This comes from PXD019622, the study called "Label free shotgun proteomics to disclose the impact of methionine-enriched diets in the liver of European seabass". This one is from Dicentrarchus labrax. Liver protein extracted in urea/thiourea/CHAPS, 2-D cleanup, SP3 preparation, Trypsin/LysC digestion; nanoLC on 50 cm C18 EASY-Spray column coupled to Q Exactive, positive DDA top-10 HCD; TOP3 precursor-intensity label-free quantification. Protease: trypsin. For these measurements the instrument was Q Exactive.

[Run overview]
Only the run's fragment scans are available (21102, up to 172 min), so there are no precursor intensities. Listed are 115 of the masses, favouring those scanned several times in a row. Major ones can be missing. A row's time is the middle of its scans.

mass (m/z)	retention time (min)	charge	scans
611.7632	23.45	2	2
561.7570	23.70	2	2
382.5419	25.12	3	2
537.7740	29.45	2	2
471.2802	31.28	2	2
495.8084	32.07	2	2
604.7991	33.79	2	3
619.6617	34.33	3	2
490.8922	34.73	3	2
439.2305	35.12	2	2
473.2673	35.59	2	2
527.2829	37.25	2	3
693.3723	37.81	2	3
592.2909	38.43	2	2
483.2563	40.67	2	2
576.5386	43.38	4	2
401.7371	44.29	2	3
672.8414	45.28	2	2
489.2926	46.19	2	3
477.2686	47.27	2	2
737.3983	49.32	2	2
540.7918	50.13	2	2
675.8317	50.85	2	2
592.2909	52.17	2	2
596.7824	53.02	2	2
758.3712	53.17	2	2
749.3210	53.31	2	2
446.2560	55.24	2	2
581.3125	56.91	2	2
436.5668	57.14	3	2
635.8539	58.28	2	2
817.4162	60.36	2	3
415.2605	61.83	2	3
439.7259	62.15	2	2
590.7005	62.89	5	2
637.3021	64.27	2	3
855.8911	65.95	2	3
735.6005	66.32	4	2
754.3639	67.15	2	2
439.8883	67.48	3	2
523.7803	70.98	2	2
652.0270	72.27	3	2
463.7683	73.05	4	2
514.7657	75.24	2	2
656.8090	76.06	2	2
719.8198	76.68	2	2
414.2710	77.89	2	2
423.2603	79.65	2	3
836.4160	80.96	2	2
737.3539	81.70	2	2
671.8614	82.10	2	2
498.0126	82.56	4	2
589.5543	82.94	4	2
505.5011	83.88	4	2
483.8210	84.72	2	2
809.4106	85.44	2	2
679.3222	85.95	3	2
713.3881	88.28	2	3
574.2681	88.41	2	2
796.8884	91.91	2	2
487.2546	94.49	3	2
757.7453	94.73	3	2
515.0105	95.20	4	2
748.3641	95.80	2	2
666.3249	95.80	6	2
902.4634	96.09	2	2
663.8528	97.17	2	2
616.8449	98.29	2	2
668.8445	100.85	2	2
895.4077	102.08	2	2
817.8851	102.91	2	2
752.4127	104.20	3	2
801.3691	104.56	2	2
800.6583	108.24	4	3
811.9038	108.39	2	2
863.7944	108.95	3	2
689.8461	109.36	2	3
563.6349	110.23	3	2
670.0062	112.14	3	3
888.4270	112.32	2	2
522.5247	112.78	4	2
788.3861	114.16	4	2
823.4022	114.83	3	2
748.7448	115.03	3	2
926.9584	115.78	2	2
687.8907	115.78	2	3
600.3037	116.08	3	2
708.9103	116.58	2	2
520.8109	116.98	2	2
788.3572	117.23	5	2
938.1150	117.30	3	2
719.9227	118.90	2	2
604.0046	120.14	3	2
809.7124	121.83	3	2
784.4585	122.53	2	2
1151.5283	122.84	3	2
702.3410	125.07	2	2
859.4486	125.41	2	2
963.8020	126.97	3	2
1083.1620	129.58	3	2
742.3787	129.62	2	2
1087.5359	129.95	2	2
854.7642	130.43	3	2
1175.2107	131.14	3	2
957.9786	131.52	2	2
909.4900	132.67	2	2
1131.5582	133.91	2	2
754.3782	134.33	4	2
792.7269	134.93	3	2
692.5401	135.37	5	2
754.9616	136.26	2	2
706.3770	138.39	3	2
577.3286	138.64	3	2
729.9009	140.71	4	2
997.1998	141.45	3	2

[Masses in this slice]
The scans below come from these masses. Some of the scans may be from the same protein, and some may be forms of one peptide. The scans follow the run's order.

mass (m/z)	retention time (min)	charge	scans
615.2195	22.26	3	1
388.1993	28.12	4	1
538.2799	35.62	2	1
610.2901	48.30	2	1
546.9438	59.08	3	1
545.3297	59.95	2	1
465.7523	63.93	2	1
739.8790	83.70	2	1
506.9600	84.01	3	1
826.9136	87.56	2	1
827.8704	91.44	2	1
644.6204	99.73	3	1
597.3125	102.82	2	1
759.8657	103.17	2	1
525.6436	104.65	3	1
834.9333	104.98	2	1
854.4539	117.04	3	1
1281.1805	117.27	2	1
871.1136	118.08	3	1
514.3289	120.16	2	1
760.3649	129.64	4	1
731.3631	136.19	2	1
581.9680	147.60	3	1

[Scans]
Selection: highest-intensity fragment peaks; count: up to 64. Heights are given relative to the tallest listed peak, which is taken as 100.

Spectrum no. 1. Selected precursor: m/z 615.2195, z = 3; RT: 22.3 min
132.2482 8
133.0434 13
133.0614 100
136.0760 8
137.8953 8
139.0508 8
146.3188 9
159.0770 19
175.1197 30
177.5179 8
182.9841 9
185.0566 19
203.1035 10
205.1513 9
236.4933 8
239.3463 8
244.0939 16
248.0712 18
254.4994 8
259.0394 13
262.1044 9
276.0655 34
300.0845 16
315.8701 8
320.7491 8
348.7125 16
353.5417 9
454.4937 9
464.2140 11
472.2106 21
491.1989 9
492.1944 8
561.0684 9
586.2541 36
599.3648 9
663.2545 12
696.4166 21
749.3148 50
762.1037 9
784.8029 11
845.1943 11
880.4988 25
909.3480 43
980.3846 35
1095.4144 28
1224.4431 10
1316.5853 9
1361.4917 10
Peaks accounted for: 133.0434 is imm C(cam); 136.0760 is imm Y; 175.1197 is y1; 244.0939 is int. DQ; 248.0712 is a2; 276.0655 is b2; 472.2106 is y3; 586.2541 is y4; 663.2545 is y10²⁺; 749.3148 is y5; 784.8029 is y12²⁺; 909.3480 is y6; 980.3846 is y7; 1095.4144 is y8; 1224.4431 is y9
Assignment: DC(cam)DQTEDAC(cam)YNC(cam)HR
How sure: near certain

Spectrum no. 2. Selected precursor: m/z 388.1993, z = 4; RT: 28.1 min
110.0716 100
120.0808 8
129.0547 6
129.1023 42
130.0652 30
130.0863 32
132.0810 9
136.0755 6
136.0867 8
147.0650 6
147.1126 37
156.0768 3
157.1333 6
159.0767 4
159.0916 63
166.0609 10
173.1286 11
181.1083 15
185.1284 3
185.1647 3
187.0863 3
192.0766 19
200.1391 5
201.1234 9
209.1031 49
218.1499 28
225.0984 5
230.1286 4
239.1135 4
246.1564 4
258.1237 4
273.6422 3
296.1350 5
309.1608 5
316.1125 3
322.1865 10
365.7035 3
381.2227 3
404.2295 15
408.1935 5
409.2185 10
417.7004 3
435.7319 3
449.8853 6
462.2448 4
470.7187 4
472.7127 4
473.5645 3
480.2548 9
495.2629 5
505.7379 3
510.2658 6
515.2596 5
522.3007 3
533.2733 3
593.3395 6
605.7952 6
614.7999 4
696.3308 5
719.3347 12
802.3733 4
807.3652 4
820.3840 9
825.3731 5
Peaks accounted for: 110.0716 is imm H; 129.1023 is y1-H2O; 130.0863 is y1-NH3; 147.1126 is y1; 157.1333 is a2; 159.0767 is int. TG; 159.0916 is imm W; 181.1083 is int. AH-CO; 185.1284 is b2; 200.1391 is y2-H2O; 201.1234 is y2-NH3; 209.1031 is int. AH; 218.1499 is y2; 225.0984 is int. HS; 230.1286 is int. WA-CO; 239.1135 is int. HT; 258.1237 is int. WA; 296.1350 is int. AHS; 316.1125 is int. GEE; 322.1865 is b3; 365.7035 is b7²⁺; 381.2227 is a4; 404.2295 is y3; 409.2185 is b4; 435.7319 is b9-H2O²⁺; 505.7379 is y9-H2O²⁺; 515.2596 is y4-H2O; 522.3007 is b5; 533.2733 is y4; 593.3395 is b6; 605.7952 is y11-H2O²⁺; 614.7999 is y11²⁺; 719.3347 is y6; 802.3733 is y7-H2O; 820.3840 is y7
Assignment: LAHSLAHTGEEWAK
How sure: near certain

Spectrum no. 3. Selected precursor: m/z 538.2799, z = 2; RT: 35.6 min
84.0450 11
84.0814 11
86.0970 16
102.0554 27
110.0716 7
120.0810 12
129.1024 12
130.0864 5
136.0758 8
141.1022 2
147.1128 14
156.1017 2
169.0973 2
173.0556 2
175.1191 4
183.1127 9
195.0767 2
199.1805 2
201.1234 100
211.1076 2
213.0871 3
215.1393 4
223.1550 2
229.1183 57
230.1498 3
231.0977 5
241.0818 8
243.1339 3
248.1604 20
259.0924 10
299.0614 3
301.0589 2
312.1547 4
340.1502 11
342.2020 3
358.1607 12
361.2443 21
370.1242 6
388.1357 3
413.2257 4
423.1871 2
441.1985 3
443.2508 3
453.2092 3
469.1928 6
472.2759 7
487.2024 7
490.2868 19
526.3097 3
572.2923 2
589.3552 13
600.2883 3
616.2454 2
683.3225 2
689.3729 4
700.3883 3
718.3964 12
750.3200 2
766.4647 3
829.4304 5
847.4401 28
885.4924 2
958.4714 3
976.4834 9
Peaks accounted for: 84.0450 is imm E-H2O; 84.0814 is imm K-NH3; 86.0970 is imm L/I; 102.0554 is imm E; 129.1024 is y1-H2O; 130.0864 is y1-NH3; 147.1128 is y1; 201.1234 is a2; 211.1076 is b2-H2O; 215.1393 is int. LT; 229.1183 is b2; 230.1498 is y2-H2O; 231.0977 is int. EE-CO; 241.0818 is int. EE-H2O; 243.1339 is int. EL; 248.1604 is y2; 259.0924 is int. EE; 340.1502 is b3-H2O; 342.2020 is int. VEL; 358.1607 is b3; 361.2443 is y3; 370.1242 is int. EEE-H2O; 388.1357 is int. EEE; 443.2508 is int. VELT; 469.1928 is b4-H2O; 472.2759 is y4-H2O; 487.2024 is b4; 490.2868 is y4; 589.3552 is y5; 700.3883 is y6-H2O; 718.3964 is y6; 829.4304 is y7-H2O; 847.4401 is y7; 958.4714 is y8-H2O; 976.4834 is y8
Assignment: VEEEVELTK
How sure: near certain

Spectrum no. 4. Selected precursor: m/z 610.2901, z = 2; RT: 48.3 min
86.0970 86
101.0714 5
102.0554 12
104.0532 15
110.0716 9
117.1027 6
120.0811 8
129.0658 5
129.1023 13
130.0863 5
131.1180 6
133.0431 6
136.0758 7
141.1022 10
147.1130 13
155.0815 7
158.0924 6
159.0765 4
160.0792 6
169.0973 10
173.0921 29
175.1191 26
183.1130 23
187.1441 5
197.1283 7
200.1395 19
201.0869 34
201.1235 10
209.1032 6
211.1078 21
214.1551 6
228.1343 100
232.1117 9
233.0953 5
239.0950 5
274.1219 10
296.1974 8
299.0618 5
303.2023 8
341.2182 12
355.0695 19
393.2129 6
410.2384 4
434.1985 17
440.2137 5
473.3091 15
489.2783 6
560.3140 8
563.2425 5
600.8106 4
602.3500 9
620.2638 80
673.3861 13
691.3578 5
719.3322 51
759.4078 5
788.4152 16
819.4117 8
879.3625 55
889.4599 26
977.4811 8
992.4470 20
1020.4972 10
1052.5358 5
Peaks accounted for: 86.0970 is imm L/I; 102.0554 is imm E; 133.0431 is imm C(cam); 158.0924 is y1-NH3; 175.1191 is y1; 200.1395 is a2; 211.1078 is b2-NH3; 228.1343 is b2; 274.1219 is int. IC(cam); 341.2182 is b3; 434.1985 is y4; 563.2425 is y5; 620.2638 is y6; 719.3322 is y7; 879.3625 is y8; 992.4470 is y9
Assignment: LNIC(cam)VGESGDR
How sure: near certain

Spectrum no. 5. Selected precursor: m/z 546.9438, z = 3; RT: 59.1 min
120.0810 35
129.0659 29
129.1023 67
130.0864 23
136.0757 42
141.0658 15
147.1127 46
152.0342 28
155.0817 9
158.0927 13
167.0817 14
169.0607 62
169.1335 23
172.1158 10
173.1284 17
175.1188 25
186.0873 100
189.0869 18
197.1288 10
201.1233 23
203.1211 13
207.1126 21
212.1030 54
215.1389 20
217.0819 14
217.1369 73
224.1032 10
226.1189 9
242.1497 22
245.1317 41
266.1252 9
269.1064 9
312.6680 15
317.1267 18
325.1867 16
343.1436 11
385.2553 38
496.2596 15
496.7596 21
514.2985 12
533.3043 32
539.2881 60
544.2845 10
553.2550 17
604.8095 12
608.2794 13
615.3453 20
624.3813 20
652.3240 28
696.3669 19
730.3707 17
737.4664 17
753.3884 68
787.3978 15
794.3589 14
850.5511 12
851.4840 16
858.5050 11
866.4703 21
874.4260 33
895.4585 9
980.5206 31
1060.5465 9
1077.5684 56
Peaks accounted for: 129.1023 is a2; 158.0927 is y1-NH3; 175.1188 is y1; 385.2553 is y3; 514.2985 is y4; 553.2550 is b5; 615.3453 is y5; 652.3240 is b6; 730.3707 is y6; 787.3978 is y7; 874.4260 is y8
Assignment: GVMHQVLSGDTEPLR
How sure: very likely
Further peaks fit a co-eluting peptide: GQMLMPNIGYGSNKK, 3+, precursor 546.61. Ions: 147.1127 is y1; 186.0873 is b2; 317.1267 is b3; 533.3043 is y5; 696.3669 is y6; 753.3884 is y7; 866.4703 is y8; 980.5206 is y9; 1077.5684 is y10

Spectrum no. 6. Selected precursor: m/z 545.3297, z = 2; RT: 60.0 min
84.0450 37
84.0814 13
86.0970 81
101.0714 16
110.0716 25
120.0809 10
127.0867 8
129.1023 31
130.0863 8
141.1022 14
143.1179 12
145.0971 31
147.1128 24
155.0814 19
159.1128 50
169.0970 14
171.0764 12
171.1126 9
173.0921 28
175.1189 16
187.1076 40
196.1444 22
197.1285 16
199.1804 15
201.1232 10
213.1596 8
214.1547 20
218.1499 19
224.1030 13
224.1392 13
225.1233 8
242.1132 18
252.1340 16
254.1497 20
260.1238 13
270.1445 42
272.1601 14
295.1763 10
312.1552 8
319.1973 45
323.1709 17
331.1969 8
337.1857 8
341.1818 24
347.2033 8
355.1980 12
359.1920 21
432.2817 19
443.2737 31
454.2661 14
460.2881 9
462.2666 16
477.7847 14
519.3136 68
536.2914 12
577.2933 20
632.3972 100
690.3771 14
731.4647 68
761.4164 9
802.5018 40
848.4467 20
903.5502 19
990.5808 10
Peaks accounted for: 84.0814 is imm K-NH3; 86.0970 is imm L/I; 129.1023 is y1-H2O; 130.0863 is y1-NH3; 143.1179 is int. AV-CO; 145.0971 is int. TA-CO; 147.1128 is y1; 155.0814 is int. TA-H2O; 159.1128 is a2; 169.0970 is b2-H2O; 171.1126 is int. AV; 173.0921 is int. TA; 187.1076 is b2; 201.1232 is y2-NH3; 213.1596 is int. VL; 218.1499 is y2; 242.1132 is int. STA-H2O; 254.1497 is int. TAV-H2O; 260.1238 is int. STA; 270.1445 is b3-H2O; 272.1601 is int. TAV; 319.1973 is y3; 331.1969 is a4; 341.1818 is b4-H2O; 359.1920 is b4; 432.2817 is y4; 443.2737 is y9-H2O²⁺; 519.3136 is y5; 632.3972 is y6; 731.4647 is y7; 802.5018 is y8; 903.5502 is y9; 990.5808 is y10
Assignment: VSTAVLSITAK
How sure: near certain

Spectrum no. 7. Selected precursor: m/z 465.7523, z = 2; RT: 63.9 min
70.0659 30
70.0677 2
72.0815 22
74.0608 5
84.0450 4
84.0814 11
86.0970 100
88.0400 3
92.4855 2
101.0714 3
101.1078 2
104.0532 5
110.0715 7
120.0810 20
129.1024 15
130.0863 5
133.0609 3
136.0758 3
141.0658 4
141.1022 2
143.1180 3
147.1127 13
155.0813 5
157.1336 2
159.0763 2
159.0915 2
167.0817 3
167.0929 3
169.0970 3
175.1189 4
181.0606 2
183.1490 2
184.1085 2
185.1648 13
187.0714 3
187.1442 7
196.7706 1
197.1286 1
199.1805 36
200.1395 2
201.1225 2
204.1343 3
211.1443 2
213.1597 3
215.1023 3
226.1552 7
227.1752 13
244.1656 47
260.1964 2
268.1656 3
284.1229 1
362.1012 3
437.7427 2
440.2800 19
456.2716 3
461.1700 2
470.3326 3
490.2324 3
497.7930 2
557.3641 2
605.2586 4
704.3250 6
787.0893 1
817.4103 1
Peaks accounted for: 70.0659 is imm P; 72.0815 is imm V; 84.0814 is imm K-NH3; 86.0970 is imm L/I; 88.0400 is imm D; 101.1078 is imm K; 104.0532 is imm M; 129.1024 is y1-H2O; 130.0863 is y1-NH3; 147.1127 is y1; 185.1648 is int. LV-CO; 199.1805 is a2; 213.1597 is int. LV; 215.1023 is int. VD; 226.1552 is y2-H2O; 227.1752 is b2; 244.1656 is y2; 362.1012 is int. DMD; 461.1700 is int. VDMD; 490.2324 is y4; 605.2586 is y5; 704.3250 is y6; 817.4103 is y7
Assignment: LLVDMDPK
How sure: near certain

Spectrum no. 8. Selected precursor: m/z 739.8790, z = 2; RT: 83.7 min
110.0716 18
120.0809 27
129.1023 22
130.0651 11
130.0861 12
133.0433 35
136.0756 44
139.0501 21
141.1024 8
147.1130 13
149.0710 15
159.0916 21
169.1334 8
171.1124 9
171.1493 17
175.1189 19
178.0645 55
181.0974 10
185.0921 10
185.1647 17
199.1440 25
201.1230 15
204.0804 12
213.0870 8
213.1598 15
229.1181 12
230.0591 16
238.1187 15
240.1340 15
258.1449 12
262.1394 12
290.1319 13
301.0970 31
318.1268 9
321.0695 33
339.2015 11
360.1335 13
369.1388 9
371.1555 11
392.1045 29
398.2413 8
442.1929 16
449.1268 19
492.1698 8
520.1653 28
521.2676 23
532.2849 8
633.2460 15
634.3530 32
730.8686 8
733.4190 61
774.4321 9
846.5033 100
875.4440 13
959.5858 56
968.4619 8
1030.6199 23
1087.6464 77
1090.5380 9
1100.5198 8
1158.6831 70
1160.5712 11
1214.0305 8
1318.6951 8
Peaks accounted for: 133.0433 is a1; 175.1189 is y1; 185.1647 is int. IV-CO; 213.1598 is int. IV; 290.1319 is int. TTS; 321.0695 is b2; 360.1335 is int. C(cam)AGA; 392.1045 is b3; 449.1268 is b4; 492.1698 is a5; 520.1653 is b5; 521.2676 is y5; 633.2460 is b6; 634.3530 is y6; 730.8686 is precursor-H2O²⁺; 733.4190 is y7; 846.5033 is y8; 959.5858 is y9; 1030.6199 is y10; 1087.6464 is y11; 1158.6831 is y12; 1160.5712 is b11
Assignment: C(cam)C(cam)AGAIIVLTTSGR
How sure: near certain

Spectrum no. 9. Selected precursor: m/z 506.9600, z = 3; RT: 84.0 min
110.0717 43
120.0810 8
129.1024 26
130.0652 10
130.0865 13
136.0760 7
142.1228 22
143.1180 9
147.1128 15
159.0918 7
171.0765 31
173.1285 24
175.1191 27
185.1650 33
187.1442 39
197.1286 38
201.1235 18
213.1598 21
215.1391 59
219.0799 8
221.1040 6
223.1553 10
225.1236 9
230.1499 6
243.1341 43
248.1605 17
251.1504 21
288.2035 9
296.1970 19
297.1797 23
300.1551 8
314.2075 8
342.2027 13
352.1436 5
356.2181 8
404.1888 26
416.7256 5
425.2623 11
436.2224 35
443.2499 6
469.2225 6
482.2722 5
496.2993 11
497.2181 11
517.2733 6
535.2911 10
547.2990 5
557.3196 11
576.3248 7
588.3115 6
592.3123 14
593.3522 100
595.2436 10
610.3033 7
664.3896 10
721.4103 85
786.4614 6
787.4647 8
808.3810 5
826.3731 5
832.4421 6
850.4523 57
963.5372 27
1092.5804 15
Peaks accounted for: 110.0717 is imm H; 173.1285 is int. TV-CO; 175.1191 is y1; 185.1650 is int. VL-CO; 187.1442 is a2; 197.1286 is b2-H2O; 201.1235 is int. TV; 213.1598 is int. VL; 215.1391 is b2; 223.1553 is int. HL-CO; 225.1236 is int. LE-H2O; 243.1341 is int. LE; 251.1504 is int. HL; 288.2035 is y2; 296.1970 is b3-H2O; 297.1797 is y5²⁺; 300.1551 is int. LEG; 314.2075 is b3; 342.2027 is int. VLE; 356.2181 is int. LEL; 416.7256 is y8-H2O²⁺; 425.2623 is y3; 443.2499 is int. TVLE; 482.2722 is y9²⁺; 496.2993 is y4; 576.3248 is y5-NH3; 593.3522 is y5; 664.3896 is y6; 721.4103 is y7; 832.4421 is y8-H2O; 850.4523 is y8; 963.5372 is y9; 1092.5804 is y10
Assignment: ITVLELEGAPAHLR
How sure: near certain

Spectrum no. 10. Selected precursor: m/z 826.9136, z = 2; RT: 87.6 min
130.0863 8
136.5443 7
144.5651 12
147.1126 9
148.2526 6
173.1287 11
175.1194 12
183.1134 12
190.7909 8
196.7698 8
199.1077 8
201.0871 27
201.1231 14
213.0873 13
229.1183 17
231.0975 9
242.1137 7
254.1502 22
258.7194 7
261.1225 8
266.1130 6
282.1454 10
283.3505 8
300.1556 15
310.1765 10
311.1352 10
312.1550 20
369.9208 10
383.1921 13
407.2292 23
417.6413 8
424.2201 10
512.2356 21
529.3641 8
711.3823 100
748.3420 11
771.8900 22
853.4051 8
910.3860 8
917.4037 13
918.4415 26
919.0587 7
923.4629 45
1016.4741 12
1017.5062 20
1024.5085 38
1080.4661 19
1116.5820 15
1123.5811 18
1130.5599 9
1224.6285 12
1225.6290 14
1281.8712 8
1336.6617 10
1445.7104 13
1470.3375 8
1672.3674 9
Peaks accounted for: 175.1194 is y1; 201.0871 is b2; 282.1454 is b3-H2O; 300.1556 is b3; 512.2356 is b5-H2O; 711.3823 is y5; 923.4629 is y7; 1024.5085 is y8; 1123.5811 is y9; 1224.6285 is y10; 1225.6290 is y10 13C
Assignment: EAVETVTPDPLYYR
How sure: near certain

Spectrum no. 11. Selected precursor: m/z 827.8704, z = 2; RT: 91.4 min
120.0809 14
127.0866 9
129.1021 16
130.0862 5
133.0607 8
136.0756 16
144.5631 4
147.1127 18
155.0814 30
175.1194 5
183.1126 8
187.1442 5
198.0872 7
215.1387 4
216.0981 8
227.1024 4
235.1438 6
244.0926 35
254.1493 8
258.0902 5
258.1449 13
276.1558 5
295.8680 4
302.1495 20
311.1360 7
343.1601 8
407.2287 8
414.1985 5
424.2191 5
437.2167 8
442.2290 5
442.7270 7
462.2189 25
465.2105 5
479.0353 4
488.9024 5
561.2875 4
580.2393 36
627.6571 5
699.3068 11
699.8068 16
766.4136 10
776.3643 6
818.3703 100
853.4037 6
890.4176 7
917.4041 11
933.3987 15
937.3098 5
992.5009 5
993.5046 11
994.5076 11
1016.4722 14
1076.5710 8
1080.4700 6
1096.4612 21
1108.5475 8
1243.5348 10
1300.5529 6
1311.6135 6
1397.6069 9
Peaks accounted for: 120.0809 is imm F; 129.1021 is y1-H2O; 130.0862 is y1-NH3; 136.0756 is imm Y; 147.1127 is y1; 258.1449 is b3; 276.1558 is y2; 302.1495 is int. PGF; 462.2189 is y4; 465.2105 is int. PGFY; 561.2875 is y5; 580.2393 is int. PGFYD; 699.3068 is y12²⁺; 699.8068 is y12²⁺ 13C; 818.3703 is y7; 933.3987 is y8; 1096.4612 is y9; 1243.5348 is y10; 1300.5529 is y11; 1397.6069 is y12
Assignment: SGLPGFYDPC(cam)VGEEK
How sure: very likely

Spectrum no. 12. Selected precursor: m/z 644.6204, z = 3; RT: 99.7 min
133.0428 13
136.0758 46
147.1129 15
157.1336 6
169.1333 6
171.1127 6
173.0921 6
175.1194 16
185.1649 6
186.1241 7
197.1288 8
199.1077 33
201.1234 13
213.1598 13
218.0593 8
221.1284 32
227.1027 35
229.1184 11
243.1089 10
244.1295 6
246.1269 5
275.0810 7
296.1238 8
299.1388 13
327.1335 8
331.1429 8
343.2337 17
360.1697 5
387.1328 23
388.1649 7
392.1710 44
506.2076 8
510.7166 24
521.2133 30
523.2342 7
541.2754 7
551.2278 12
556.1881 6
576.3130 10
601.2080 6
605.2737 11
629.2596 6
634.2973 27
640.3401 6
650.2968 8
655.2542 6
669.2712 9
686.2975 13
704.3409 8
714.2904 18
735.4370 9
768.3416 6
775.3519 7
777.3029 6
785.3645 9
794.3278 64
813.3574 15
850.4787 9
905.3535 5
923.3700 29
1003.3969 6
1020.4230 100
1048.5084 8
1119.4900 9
Peaks accounted for: none made
Assignment: unassigned

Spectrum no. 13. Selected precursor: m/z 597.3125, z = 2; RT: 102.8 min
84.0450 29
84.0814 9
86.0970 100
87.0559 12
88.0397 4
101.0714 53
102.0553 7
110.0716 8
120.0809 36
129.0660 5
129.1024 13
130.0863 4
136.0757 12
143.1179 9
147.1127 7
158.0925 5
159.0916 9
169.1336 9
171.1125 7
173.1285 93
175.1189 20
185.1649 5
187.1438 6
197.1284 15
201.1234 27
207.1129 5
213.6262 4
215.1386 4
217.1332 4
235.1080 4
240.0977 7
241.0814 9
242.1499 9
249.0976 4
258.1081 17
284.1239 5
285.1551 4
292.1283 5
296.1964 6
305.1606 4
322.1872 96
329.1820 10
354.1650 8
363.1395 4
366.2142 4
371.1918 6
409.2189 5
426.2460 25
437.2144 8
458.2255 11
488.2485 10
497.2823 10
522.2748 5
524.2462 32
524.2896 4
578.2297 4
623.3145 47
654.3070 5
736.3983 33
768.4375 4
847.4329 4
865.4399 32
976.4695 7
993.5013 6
Peaks accounted for: 84.0450 is imm E-H2O; 86.0970 is imm L/I; 88.0397 is imm D; 101.0714 is imm Q; 102.0553 is imm E; 120.0809 is imm F; 158.0925 is y1-NH3; 173.1285 is a2; 175.1189 is y1; 201.1234 is b2; 240.0977 is int. QE-H2O; 242.1499 is int. LQ; 258.1081 is int. QE; 305.1606 is y2-NH3; 322.1872 is y2; 329.1820 is b3; 371.1918 is int. LQE; 437.2144 is y3; 458.2255 is b4; 488.2485 is y8-H2O²⁺; 524.2462 is y4; 623.3145 is y5; 736.3983 is y6; 847.4329 is y7-H2O; 865.4399 is y7; 976.4695 is y8-NH3; 993.5013 is y8
Assignment: SLQEIVSDFR
How sure: near certain

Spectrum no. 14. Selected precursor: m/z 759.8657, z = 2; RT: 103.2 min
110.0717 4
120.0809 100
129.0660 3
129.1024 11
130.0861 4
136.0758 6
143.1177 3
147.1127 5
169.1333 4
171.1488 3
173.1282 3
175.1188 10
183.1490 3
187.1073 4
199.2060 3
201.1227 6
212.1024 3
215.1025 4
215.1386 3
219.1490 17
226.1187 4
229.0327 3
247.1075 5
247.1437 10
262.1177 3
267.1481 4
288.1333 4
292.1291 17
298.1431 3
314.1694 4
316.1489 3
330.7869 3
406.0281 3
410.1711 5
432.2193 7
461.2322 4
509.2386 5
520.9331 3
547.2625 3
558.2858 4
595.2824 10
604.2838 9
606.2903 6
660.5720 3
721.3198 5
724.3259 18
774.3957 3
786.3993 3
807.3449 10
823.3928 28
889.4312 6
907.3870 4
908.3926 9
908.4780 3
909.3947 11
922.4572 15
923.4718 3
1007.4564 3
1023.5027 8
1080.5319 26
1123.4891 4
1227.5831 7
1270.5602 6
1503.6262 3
Peaks accounted for: 120.0809 is imm F; 129.0660 is int. GA; 136.0758 is imm Y; 173.1282 is int. TV-CO; 175.1188 is y1; 201.1227 is int. TV; 292.1291 is b3; 432.2193 is y4; 595.2824 is y5; 724.3259 is y6; 823.3928 is y7; 922.4572 is y8; 1023.5027 is y9; 1080.5319 is y10
Assignment: SGFFGTVVEYGAER
How sure: near certain

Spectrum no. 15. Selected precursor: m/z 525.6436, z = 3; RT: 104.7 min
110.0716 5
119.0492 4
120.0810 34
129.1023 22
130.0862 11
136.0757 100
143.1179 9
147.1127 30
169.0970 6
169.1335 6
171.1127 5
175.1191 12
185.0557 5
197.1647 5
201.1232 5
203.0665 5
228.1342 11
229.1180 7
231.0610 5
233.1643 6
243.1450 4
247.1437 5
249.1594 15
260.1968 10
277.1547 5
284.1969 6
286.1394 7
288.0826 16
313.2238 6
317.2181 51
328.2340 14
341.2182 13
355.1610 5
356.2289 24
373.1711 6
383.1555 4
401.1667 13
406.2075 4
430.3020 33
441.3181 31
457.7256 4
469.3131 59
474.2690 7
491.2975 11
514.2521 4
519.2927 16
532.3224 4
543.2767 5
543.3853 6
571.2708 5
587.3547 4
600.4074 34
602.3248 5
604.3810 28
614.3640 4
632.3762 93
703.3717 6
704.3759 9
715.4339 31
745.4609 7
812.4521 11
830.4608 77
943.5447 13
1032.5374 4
Peaks accounted for: 129.1023 is y1-H2O; 130.0862 is y1-NH3; 136.0757 is imm Y; 143.1179 is int. GI-CO; 147.1127 is y1; 169.0970 is b2-NH3; 171.1127 is int. GI; 201.1232 is int. ID-CO; 203.0665 is int. DD-CO; 228.1342 is int. GGI; 229.1180 is int. ID; 231.0610 is int. DD; 243.1450 is b3; 249.1594 is int. IY-CO; 260.1968 is y2; 277.1547 is int. IY; 284.1969 is int. GII; 286.1394 is int. DGL; 288.0826 is int. DDG; 317.2181 is y3; 328.2340 is a4; 341.2182 is int. GGII; 356.2289 is b4; 401.1667 is int. IDDG; 430.3020 is y4; 441.3181 is a5; 469.3131 is b5; 543.3853 is y5; 600.4074 is y6; 604.3810 is a6; 614.3640 is b6-H2O; 632.3762 is b6; 715.4339 is y7; 745.4609 is b7; 812.4521 is y8-H2O; 830.4608 is y8; 943.5447 is y9; 1032.5374 is b10
Assignment: KGGIIYIDDGLIGLK
How sure: near certain

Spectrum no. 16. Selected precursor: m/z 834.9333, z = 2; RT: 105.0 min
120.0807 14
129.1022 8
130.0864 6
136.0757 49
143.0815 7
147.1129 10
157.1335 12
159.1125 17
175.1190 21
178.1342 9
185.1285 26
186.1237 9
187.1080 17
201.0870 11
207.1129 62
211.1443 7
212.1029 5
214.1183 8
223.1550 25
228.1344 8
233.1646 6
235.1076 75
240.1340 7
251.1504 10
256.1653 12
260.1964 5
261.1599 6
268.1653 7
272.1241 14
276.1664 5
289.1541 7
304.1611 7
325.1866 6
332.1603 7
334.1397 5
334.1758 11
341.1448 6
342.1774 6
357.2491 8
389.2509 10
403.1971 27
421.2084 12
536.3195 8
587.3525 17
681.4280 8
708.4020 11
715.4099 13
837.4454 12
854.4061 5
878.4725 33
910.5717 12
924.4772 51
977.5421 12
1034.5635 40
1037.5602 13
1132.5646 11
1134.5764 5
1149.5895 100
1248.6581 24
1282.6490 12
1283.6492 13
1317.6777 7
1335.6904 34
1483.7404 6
Peaks accounted for: 136.0757 is imm Y; 159.1125 is int. VS-CO; 175.1190 is y1; 187.1080 is int. VS; 207.1129 is a2; 235.1076 is b2; 272.1241 is int. VN(deam)G; 304.1611 is y2; 334.1758 is b3; 403.1971 is b4-H2O; 421.2084 is b4; 587.3525 is y5; 715.4099 is y6; 878.4725 is y7; 977.5421 is y8; 1034.5635 is y9; 1132.5646 is y10-NH3; 1149.5895 is y10; 1248.6581 is y11; 1317.6777 is y12-H2O; 1335.6904 is y12
Assignment: AYVSVN(deam)GVYQGLLER
How sure: near certain

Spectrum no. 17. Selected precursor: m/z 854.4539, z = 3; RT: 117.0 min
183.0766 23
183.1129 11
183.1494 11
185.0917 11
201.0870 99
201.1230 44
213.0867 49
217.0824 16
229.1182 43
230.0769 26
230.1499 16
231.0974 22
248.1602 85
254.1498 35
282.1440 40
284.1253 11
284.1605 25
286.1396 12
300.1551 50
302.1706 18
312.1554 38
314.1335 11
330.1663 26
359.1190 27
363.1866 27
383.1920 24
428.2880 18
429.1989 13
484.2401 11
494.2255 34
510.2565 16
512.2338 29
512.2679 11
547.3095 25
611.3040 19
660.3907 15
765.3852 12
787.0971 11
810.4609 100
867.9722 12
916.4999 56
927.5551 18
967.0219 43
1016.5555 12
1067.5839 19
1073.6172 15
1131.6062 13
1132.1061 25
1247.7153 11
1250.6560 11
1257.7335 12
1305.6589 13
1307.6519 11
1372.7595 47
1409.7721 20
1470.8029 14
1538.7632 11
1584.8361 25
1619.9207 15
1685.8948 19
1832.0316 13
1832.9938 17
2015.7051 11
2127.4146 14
Relative to scan 10, this peptide measures about 908.53 Da heavier. Recurring here: scan 10's b2 and b3. Moved by the same mass: scan 10's y5 to 1619.9207 (y14 here).
Peaks accounted for: 183.0766 is b2-H2O; 183.1129 is int. TV-H2O; 185.0917 is int. PD-CO; 201.0870 is b2; 201.1230 is int. TV; 213.0867 is int. PD; 217.0824 is int. DT; 229.1182 is int. VE; 230.1499 is y2-H2O; 231.0974 is int. ET; 248.1602 is y2; 282.1440 is b3-H2O; 284.1605 is int. TVT-H2O; 300.1551 is b3; 302.1706 is int. TVT; 312.1554 is int. VET-H2O; 314.1335 is int. TPD; 330.1663 is int. VET; 363.1866 is y3; 429.1989 is b4; 512.2338 is b5-H2O; 547.3095 is y5; 611.3040 is b6-H2O; 660.3907 is y6; 810.4609 is y14²⁺; 867.9722 is y15²⁺; 916.4999 is y16²⁺; 927.5551 is y9; 967.0219 is y17²⁺; 1016.5555 is y18²⁺; 1131.6062 is y20²⁺; 1132.1061 is y20²⁺ 13C; 1409.7721 is y12; 1619.9207 is y14
Assignment: EAVETVTPDPLYYRPVAIALDTK
How sure: near certain

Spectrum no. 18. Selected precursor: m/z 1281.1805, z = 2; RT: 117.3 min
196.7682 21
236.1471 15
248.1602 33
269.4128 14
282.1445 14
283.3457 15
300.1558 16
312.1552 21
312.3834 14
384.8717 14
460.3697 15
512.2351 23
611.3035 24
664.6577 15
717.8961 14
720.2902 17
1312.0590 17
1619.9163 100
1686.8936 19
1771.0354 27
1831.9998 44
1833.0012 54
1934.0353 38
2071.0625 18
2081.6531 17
The same neutral mass as scan 17, at another charge and at about the same time. Shared peaks include that scan's b3, y2 and y14.
Peaks accounted for: 248.1602 is y2; 282.1445 is b3-H2O; 300.1558 is b3; 512.2351 is b5-H2O; 611.3035 is b6-H2O; 1619.9163 is y14; 1831.9998 is y16; 1833.0012 is y16 13C
Assignment: EAVETVTPDPLYYRPVAIALDTK
How sure: toss-up

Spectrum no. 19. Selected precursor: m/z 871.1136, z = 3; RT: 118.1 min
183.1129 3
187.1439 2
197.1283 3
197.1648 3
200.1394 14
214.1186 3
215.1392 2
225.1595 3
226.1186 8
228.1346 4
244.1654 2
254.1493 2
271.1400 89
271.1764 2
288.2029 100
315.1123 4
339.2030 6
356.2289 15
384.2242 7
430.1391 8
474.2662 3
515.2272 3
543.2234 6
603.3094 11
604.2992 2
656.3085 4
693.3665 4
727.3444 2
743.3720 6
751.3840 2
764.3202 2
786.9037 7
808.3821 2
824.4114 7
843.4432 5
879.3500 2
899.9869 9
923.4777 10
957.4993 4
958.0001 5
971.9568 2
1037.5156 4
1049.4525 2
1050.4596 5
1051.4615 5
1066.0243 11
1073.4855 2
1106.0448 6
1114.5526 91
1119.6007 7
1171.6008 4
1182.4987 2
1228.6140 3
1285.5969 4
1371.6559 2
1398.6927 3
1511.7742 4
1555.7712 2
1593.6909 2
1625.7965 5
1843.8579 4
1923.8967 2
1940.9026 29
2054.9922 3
Peaks accounted for: 200.1394 is int. NL-CO; 214.1186 is int. VN; 228.1346 is int. NL; 271.1400 is b3; 271.1764 is y2-NH3; 288.2029 is y2; 315.1123 is int. PGC(cam); 356.2289 is a4; 384.2242 is b4; 430.1391 is int. PGC(cam)D; 474.2662 is y4; 543.2234 is int. PGC(cam)DL; 603.3094 is y5; 656.3085 is int. PGC(cam)DLI; 751.3840 is y13²⁺; 786.9037 is y14²⁺; 843.4432 is y15²⁺; 899.9869 is y16²⁺; 957.4993 is y17²⁺; 958.0001 is y17²⁺ 13C; 1037.5156 is y18²⁺; 1066.0243 is y19²⁺; 1073.4855 is y9-NH3; 1106.0448 is y20-NH3²⁺; 1114.5526 is y20²⁺; 1371.6559 is y12-NH3; 1555.7712 is y14-NH3
Assignment: GVNLPGC(cam)DLIALQAVSERDEADLR
How sure: near certain

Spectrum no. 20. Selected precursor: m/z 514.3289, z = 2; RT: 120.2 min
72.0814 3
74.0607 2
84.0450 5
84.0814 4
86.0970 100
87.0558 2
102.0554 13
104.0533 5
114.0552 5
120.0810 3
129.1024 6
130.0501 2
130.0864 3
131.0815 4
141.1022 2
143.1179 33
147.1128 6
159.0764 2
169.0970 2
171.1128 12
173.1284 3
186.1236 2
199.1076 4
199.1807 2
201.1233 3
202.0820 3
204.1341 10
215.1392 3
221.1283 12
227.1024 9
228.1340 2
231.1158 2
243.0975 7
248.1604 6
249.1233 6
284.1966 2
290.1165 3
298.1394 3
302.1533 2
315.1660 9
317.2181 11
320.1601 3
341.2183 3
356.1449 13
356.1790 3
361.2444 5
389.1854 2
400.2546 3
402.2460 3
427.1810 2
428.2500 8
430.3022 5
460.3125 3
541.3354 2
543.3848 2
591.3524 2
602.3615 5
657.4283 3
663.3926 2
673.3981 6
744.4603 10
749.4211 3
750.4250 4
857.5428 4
Peaks accounted for: 84.0814 is imm K-NH3; 86.0970 is imm L/I; 87.0558 is imm N; 129.1024 is y1-H2O; 130.0864 is y1-NH3; 143.1179 is a2; 147.1128 is y1; 171.1128 is b2; 173.1284 is int. LS-CO; 186.1236 is y2-H2O; 201.1233 is int. LS; 202.0820 is int. SN; 204.1341 is y2; 228.1340 is int. NL; 284.1966 is b3; 315.1660 is int. LSN; 317.2181 is y3; 341.2183 is int. NLI; 428.2500 is int. LLSN; 430.3022 is y4; 543.3848 is y5; 657.4283 is y6; 744.4603 is y7; 857.5428 is y8
Assignment: GLLSNLILGK
How sure: near certain
Further peaks fit a co-eluting peptide: TFAPEEISAMVLTK, 3+, precursor 512.94. Ions: 248.1604 is y2; 249.1233 is b2; 320.1601 is b3; 361.2444 is y3; 460.3125 is y4; 591.3524 is y5; 749.4211 is y7

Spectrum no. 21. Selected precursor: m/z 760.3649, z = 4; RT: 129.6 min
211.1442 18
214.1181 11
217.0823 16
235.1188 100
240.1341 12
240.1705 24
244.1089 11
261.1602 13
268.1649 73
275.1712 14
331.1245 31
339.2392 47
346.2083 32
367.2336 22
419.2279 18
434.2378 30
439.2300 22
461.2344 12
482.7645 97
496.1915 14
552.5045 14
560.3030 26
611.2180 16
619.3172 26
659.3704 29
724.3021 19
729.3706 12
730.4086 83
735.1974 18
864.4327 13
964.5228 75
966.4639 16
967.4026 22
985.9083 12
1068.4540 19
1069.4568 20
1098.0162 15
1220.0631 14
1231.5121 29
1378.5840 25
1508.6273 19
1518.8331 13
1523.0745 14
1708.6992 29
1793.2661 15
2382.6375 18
Peaks accounted for: 211.1442 is int. PL; 214.1181 is int. VN; 217.0823 is int. SE; 235.1188 is int. PH; 240.1705 is a3; 244.1089 is int. GW; 268.1649 is b3; 275.1712 is y2; 331.1245 is int. NSE; 339.2392 is a4; 346.2083 is y3; 367.2336 is b4; 434.2378 is y8²⁺; 461.2344 is y4; 482.7645 is y9²⁺; 496.1915 is int. DHWG; 560.3030 is y5; 619.3172 is int. PHAVVD; 659.3704 is y6; 730.4086 is y7; 964.5228 is y9; 1098.0162 is y19²⁺
Assignment: GPLVNSEFYTGWLDHWGDPHAVVDAQK
How sure: very likely

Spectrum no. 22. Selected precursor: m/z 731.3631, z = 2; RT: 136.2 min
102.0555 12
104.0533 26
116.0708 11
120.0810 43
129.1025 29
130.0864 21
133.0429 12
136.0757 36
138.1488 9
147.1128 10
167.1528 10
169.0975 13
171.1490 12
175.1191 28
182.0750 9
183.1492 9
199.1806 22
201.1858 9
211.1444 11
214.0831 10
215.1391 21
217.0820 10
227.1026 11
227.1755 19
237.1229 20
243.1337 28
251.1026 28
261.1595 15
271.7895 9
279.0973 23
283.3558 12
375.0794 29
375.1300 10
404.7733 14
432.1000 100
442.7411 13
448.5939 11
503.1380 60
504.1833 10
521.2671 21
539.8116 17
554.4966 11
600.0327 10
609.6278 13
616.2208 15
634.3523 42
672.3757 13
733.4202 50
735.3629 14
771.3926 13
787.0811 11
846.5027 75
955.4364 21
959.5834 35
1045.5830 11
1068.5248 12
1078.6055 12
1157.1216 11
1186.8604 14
Against scan 8, this peptide measures about 17.03 Da lighter. Recurring here: scan 8's y1, y5, y6, y7, y8 and y9. Moved by the same mass: that scan's b3 to 375.0794, b4 to 432.1000, b5 to 503.1380, b6 to 616.2208.
Peaks accounted for: 133.0429 is imm C(cam); 175.1191 is y1; 375.0794 is b3; 432.1000 is b4; 503.1380 is b5; 521.2671 is y5; 616.2208 is b6; 634.3523 is y6; 733.4202 is y7; 846.5027 is y8; 959.5834 is y9
Assignment: C(pyrocam)C(cam)AGAIIVLTTSGR
How sure: likely

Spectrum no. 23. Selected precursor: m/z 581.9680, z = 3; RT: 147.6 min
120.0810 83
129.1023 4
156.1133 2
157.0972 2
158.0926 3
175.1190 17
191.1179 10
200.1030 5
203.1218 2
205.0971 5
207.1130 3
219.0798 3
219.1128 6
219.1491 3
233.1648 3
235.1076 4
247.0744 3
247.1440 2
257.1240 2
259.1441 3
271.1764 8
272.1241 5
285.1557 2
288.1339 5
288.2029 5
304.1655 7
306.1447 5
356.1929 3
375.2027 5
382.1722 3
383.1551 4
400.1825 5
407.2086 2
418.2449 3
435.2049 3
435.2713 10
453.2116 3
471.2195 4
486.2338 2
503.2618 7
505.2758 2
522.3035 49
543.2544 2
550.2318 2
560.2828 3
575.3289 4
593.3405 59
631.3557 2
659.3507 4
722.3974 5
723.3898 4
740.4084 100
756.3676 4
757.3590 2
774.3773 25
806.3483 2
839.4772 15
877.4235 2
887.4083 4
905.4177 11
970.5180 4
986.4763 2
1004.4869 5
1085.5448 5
Peaks accounted for: 120.0810 is imm F; 129.1023 is int. GV-CO; 157.0972 is int. GV; 158.0926 is y1-NH3; 175.1190 is y1; 191.1179 is int. FA-CO; 200.1030 is int. AQ; 205.0971 is b2; 207.1130 is int. SF-CO; 219.0798 is int. DM-CO; 219.1128 is int. FA; 219.1491 is int. VF-CO; 235.1076 is int. SF; 247.0744 is int. DM; 247.1440 is int. VF; 257.1240 is int. AQG; 271.1764 is y2-NH3; 272.1241 is int. GVD; 285.1557 is int. QGV; 288.1339 is int. FAS-H2O; 288.2029 is y2; 304.1655 is b3; 306.1447 is int. FAS; 356.1929 is int. GVAQ; 375.2027 is b4; 400.1825 is int. QGVD; 418.2449 is y3-NH3; 435.2713 is y3; 453.2116 is int. FASF; 486.2338 is b5-NH3; 503.2618 is b5; 505.2758 is y4-NH3; 522.3035 is y4; 543.2544 is b6-NH3; 560.2828 is b6; 575.3289 is y5-H2O; 593.3405 is y5; 631.3557 is a7; 659.3507 is b7; 722.3974 is y6-H2O; 740.4084 is y6; 756.3676 is b8-H2O; 774.3773 is b8; 839.4772 is y7; 877.4235 is a9; 887.4083 is b9-H2O; 905.4177 is b9; 970.5180 is y8; 986.4763 is b10-H2O; 1004.4869 is b10; 1085.5448 is y9
Assignment: FGVAQGVDMVFASFIR
How sure: near certain

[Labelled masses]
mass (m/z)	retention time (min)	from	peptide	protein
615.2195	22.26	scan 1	DC(cam)DQTEDAC(cam)YNC(cam)HR	CCHC-type zinc finger, nucleic acid binding protein a (A0A8P4KCD1)
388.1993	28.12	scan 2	LAHSLAHTGEEWAK	plbd1a
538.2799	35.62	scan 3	VEEEVELTK	pklr
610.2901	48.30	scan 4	LNIC(cam)VGESGDR	Large ribosomal subunit protein uL5 (A0A8C4GUW4)
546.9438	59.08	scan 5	GVMHQVLSGDTEPLR	dnajc11a
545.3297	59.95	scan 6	VSTAVLSITAK	psmd1
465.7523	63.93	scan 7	LLVDMDPK	ENOSF1
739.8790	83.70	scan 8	C(cam)C(cam)AGAIIVLTTSGR	pklr
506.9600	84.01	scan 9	ITVLELEGAPAHLR	glb1l
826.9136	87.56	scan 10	EAVETVTPDPLYYR	pklr
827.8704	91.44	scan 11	SGLPGFYDPC(cam)VGEEK	dnajc11a
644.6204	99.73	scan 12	unknown	-
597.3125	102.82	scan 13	SLQEIVSDFR	ENOSF1
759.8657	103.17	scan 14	SGFFGTVVEYGAER	dnajc11a
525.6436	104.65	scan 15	KGGIIYIDDGLIGLK	pklr
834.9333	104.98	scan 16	AYVSVN(deam)GVYQGLLER	glb1l
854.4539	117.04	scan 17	EAVETVTPDPLYYRPVAIALDTK	pklr
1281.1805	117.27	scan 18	EAVETVTPDPLYYRPVAIALDTK (uncertain)	pklr, if the peptide is right
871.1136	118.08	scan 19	GVNLPGC(cam)DLIALQAVSERDEADLR	pklr
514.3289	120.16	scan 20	GLLSNLILGK	glb1l
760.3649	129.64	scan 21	GPLVNSEFYTGWLDHWGDPHAVVDAQK	glb1l
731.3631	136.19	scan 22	C(pyrocam)C(cam)AGAIIVLTTSGR (uncertain)	pklr, if the peptide is right
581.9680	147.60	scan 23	FGVAQGVDMVFASFIR	pklr

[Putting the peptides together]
- Scans 3, 8, 10, 15, 17, 19 and 23: 7 peptides of Pyruvate kinase (pklr, A0A8C4GJQ6). These scans cover residues 138-160, 173-181, 215-229, 253-292 and 469-482 of its 577 residues. Scans 18 and 22 may belong here too.
- Scans 5, 11 and 14: 3 peptides of DnaJ homolog subfamily C member 11 (dnajc11a, A0A8C4GPD8). These scans cover residues 328-341, 509-523 and 533-547 of its 559 residues.
- Scans 7 and 13: 2 peptides of Mitochondrial enolase superfamily member 1 (ENOSF1, E6ZJ39). These scans cover residues 77-86 and 134-141 of its 437 residues.
- Scans 9, 16, 20 and 21: 4 peptides of Beta-galactosidase (glb1l, A0A8C4DAQ0). These scans cover residues 257-283, 440-454, 491-500 and 604-617 of its 637 residues.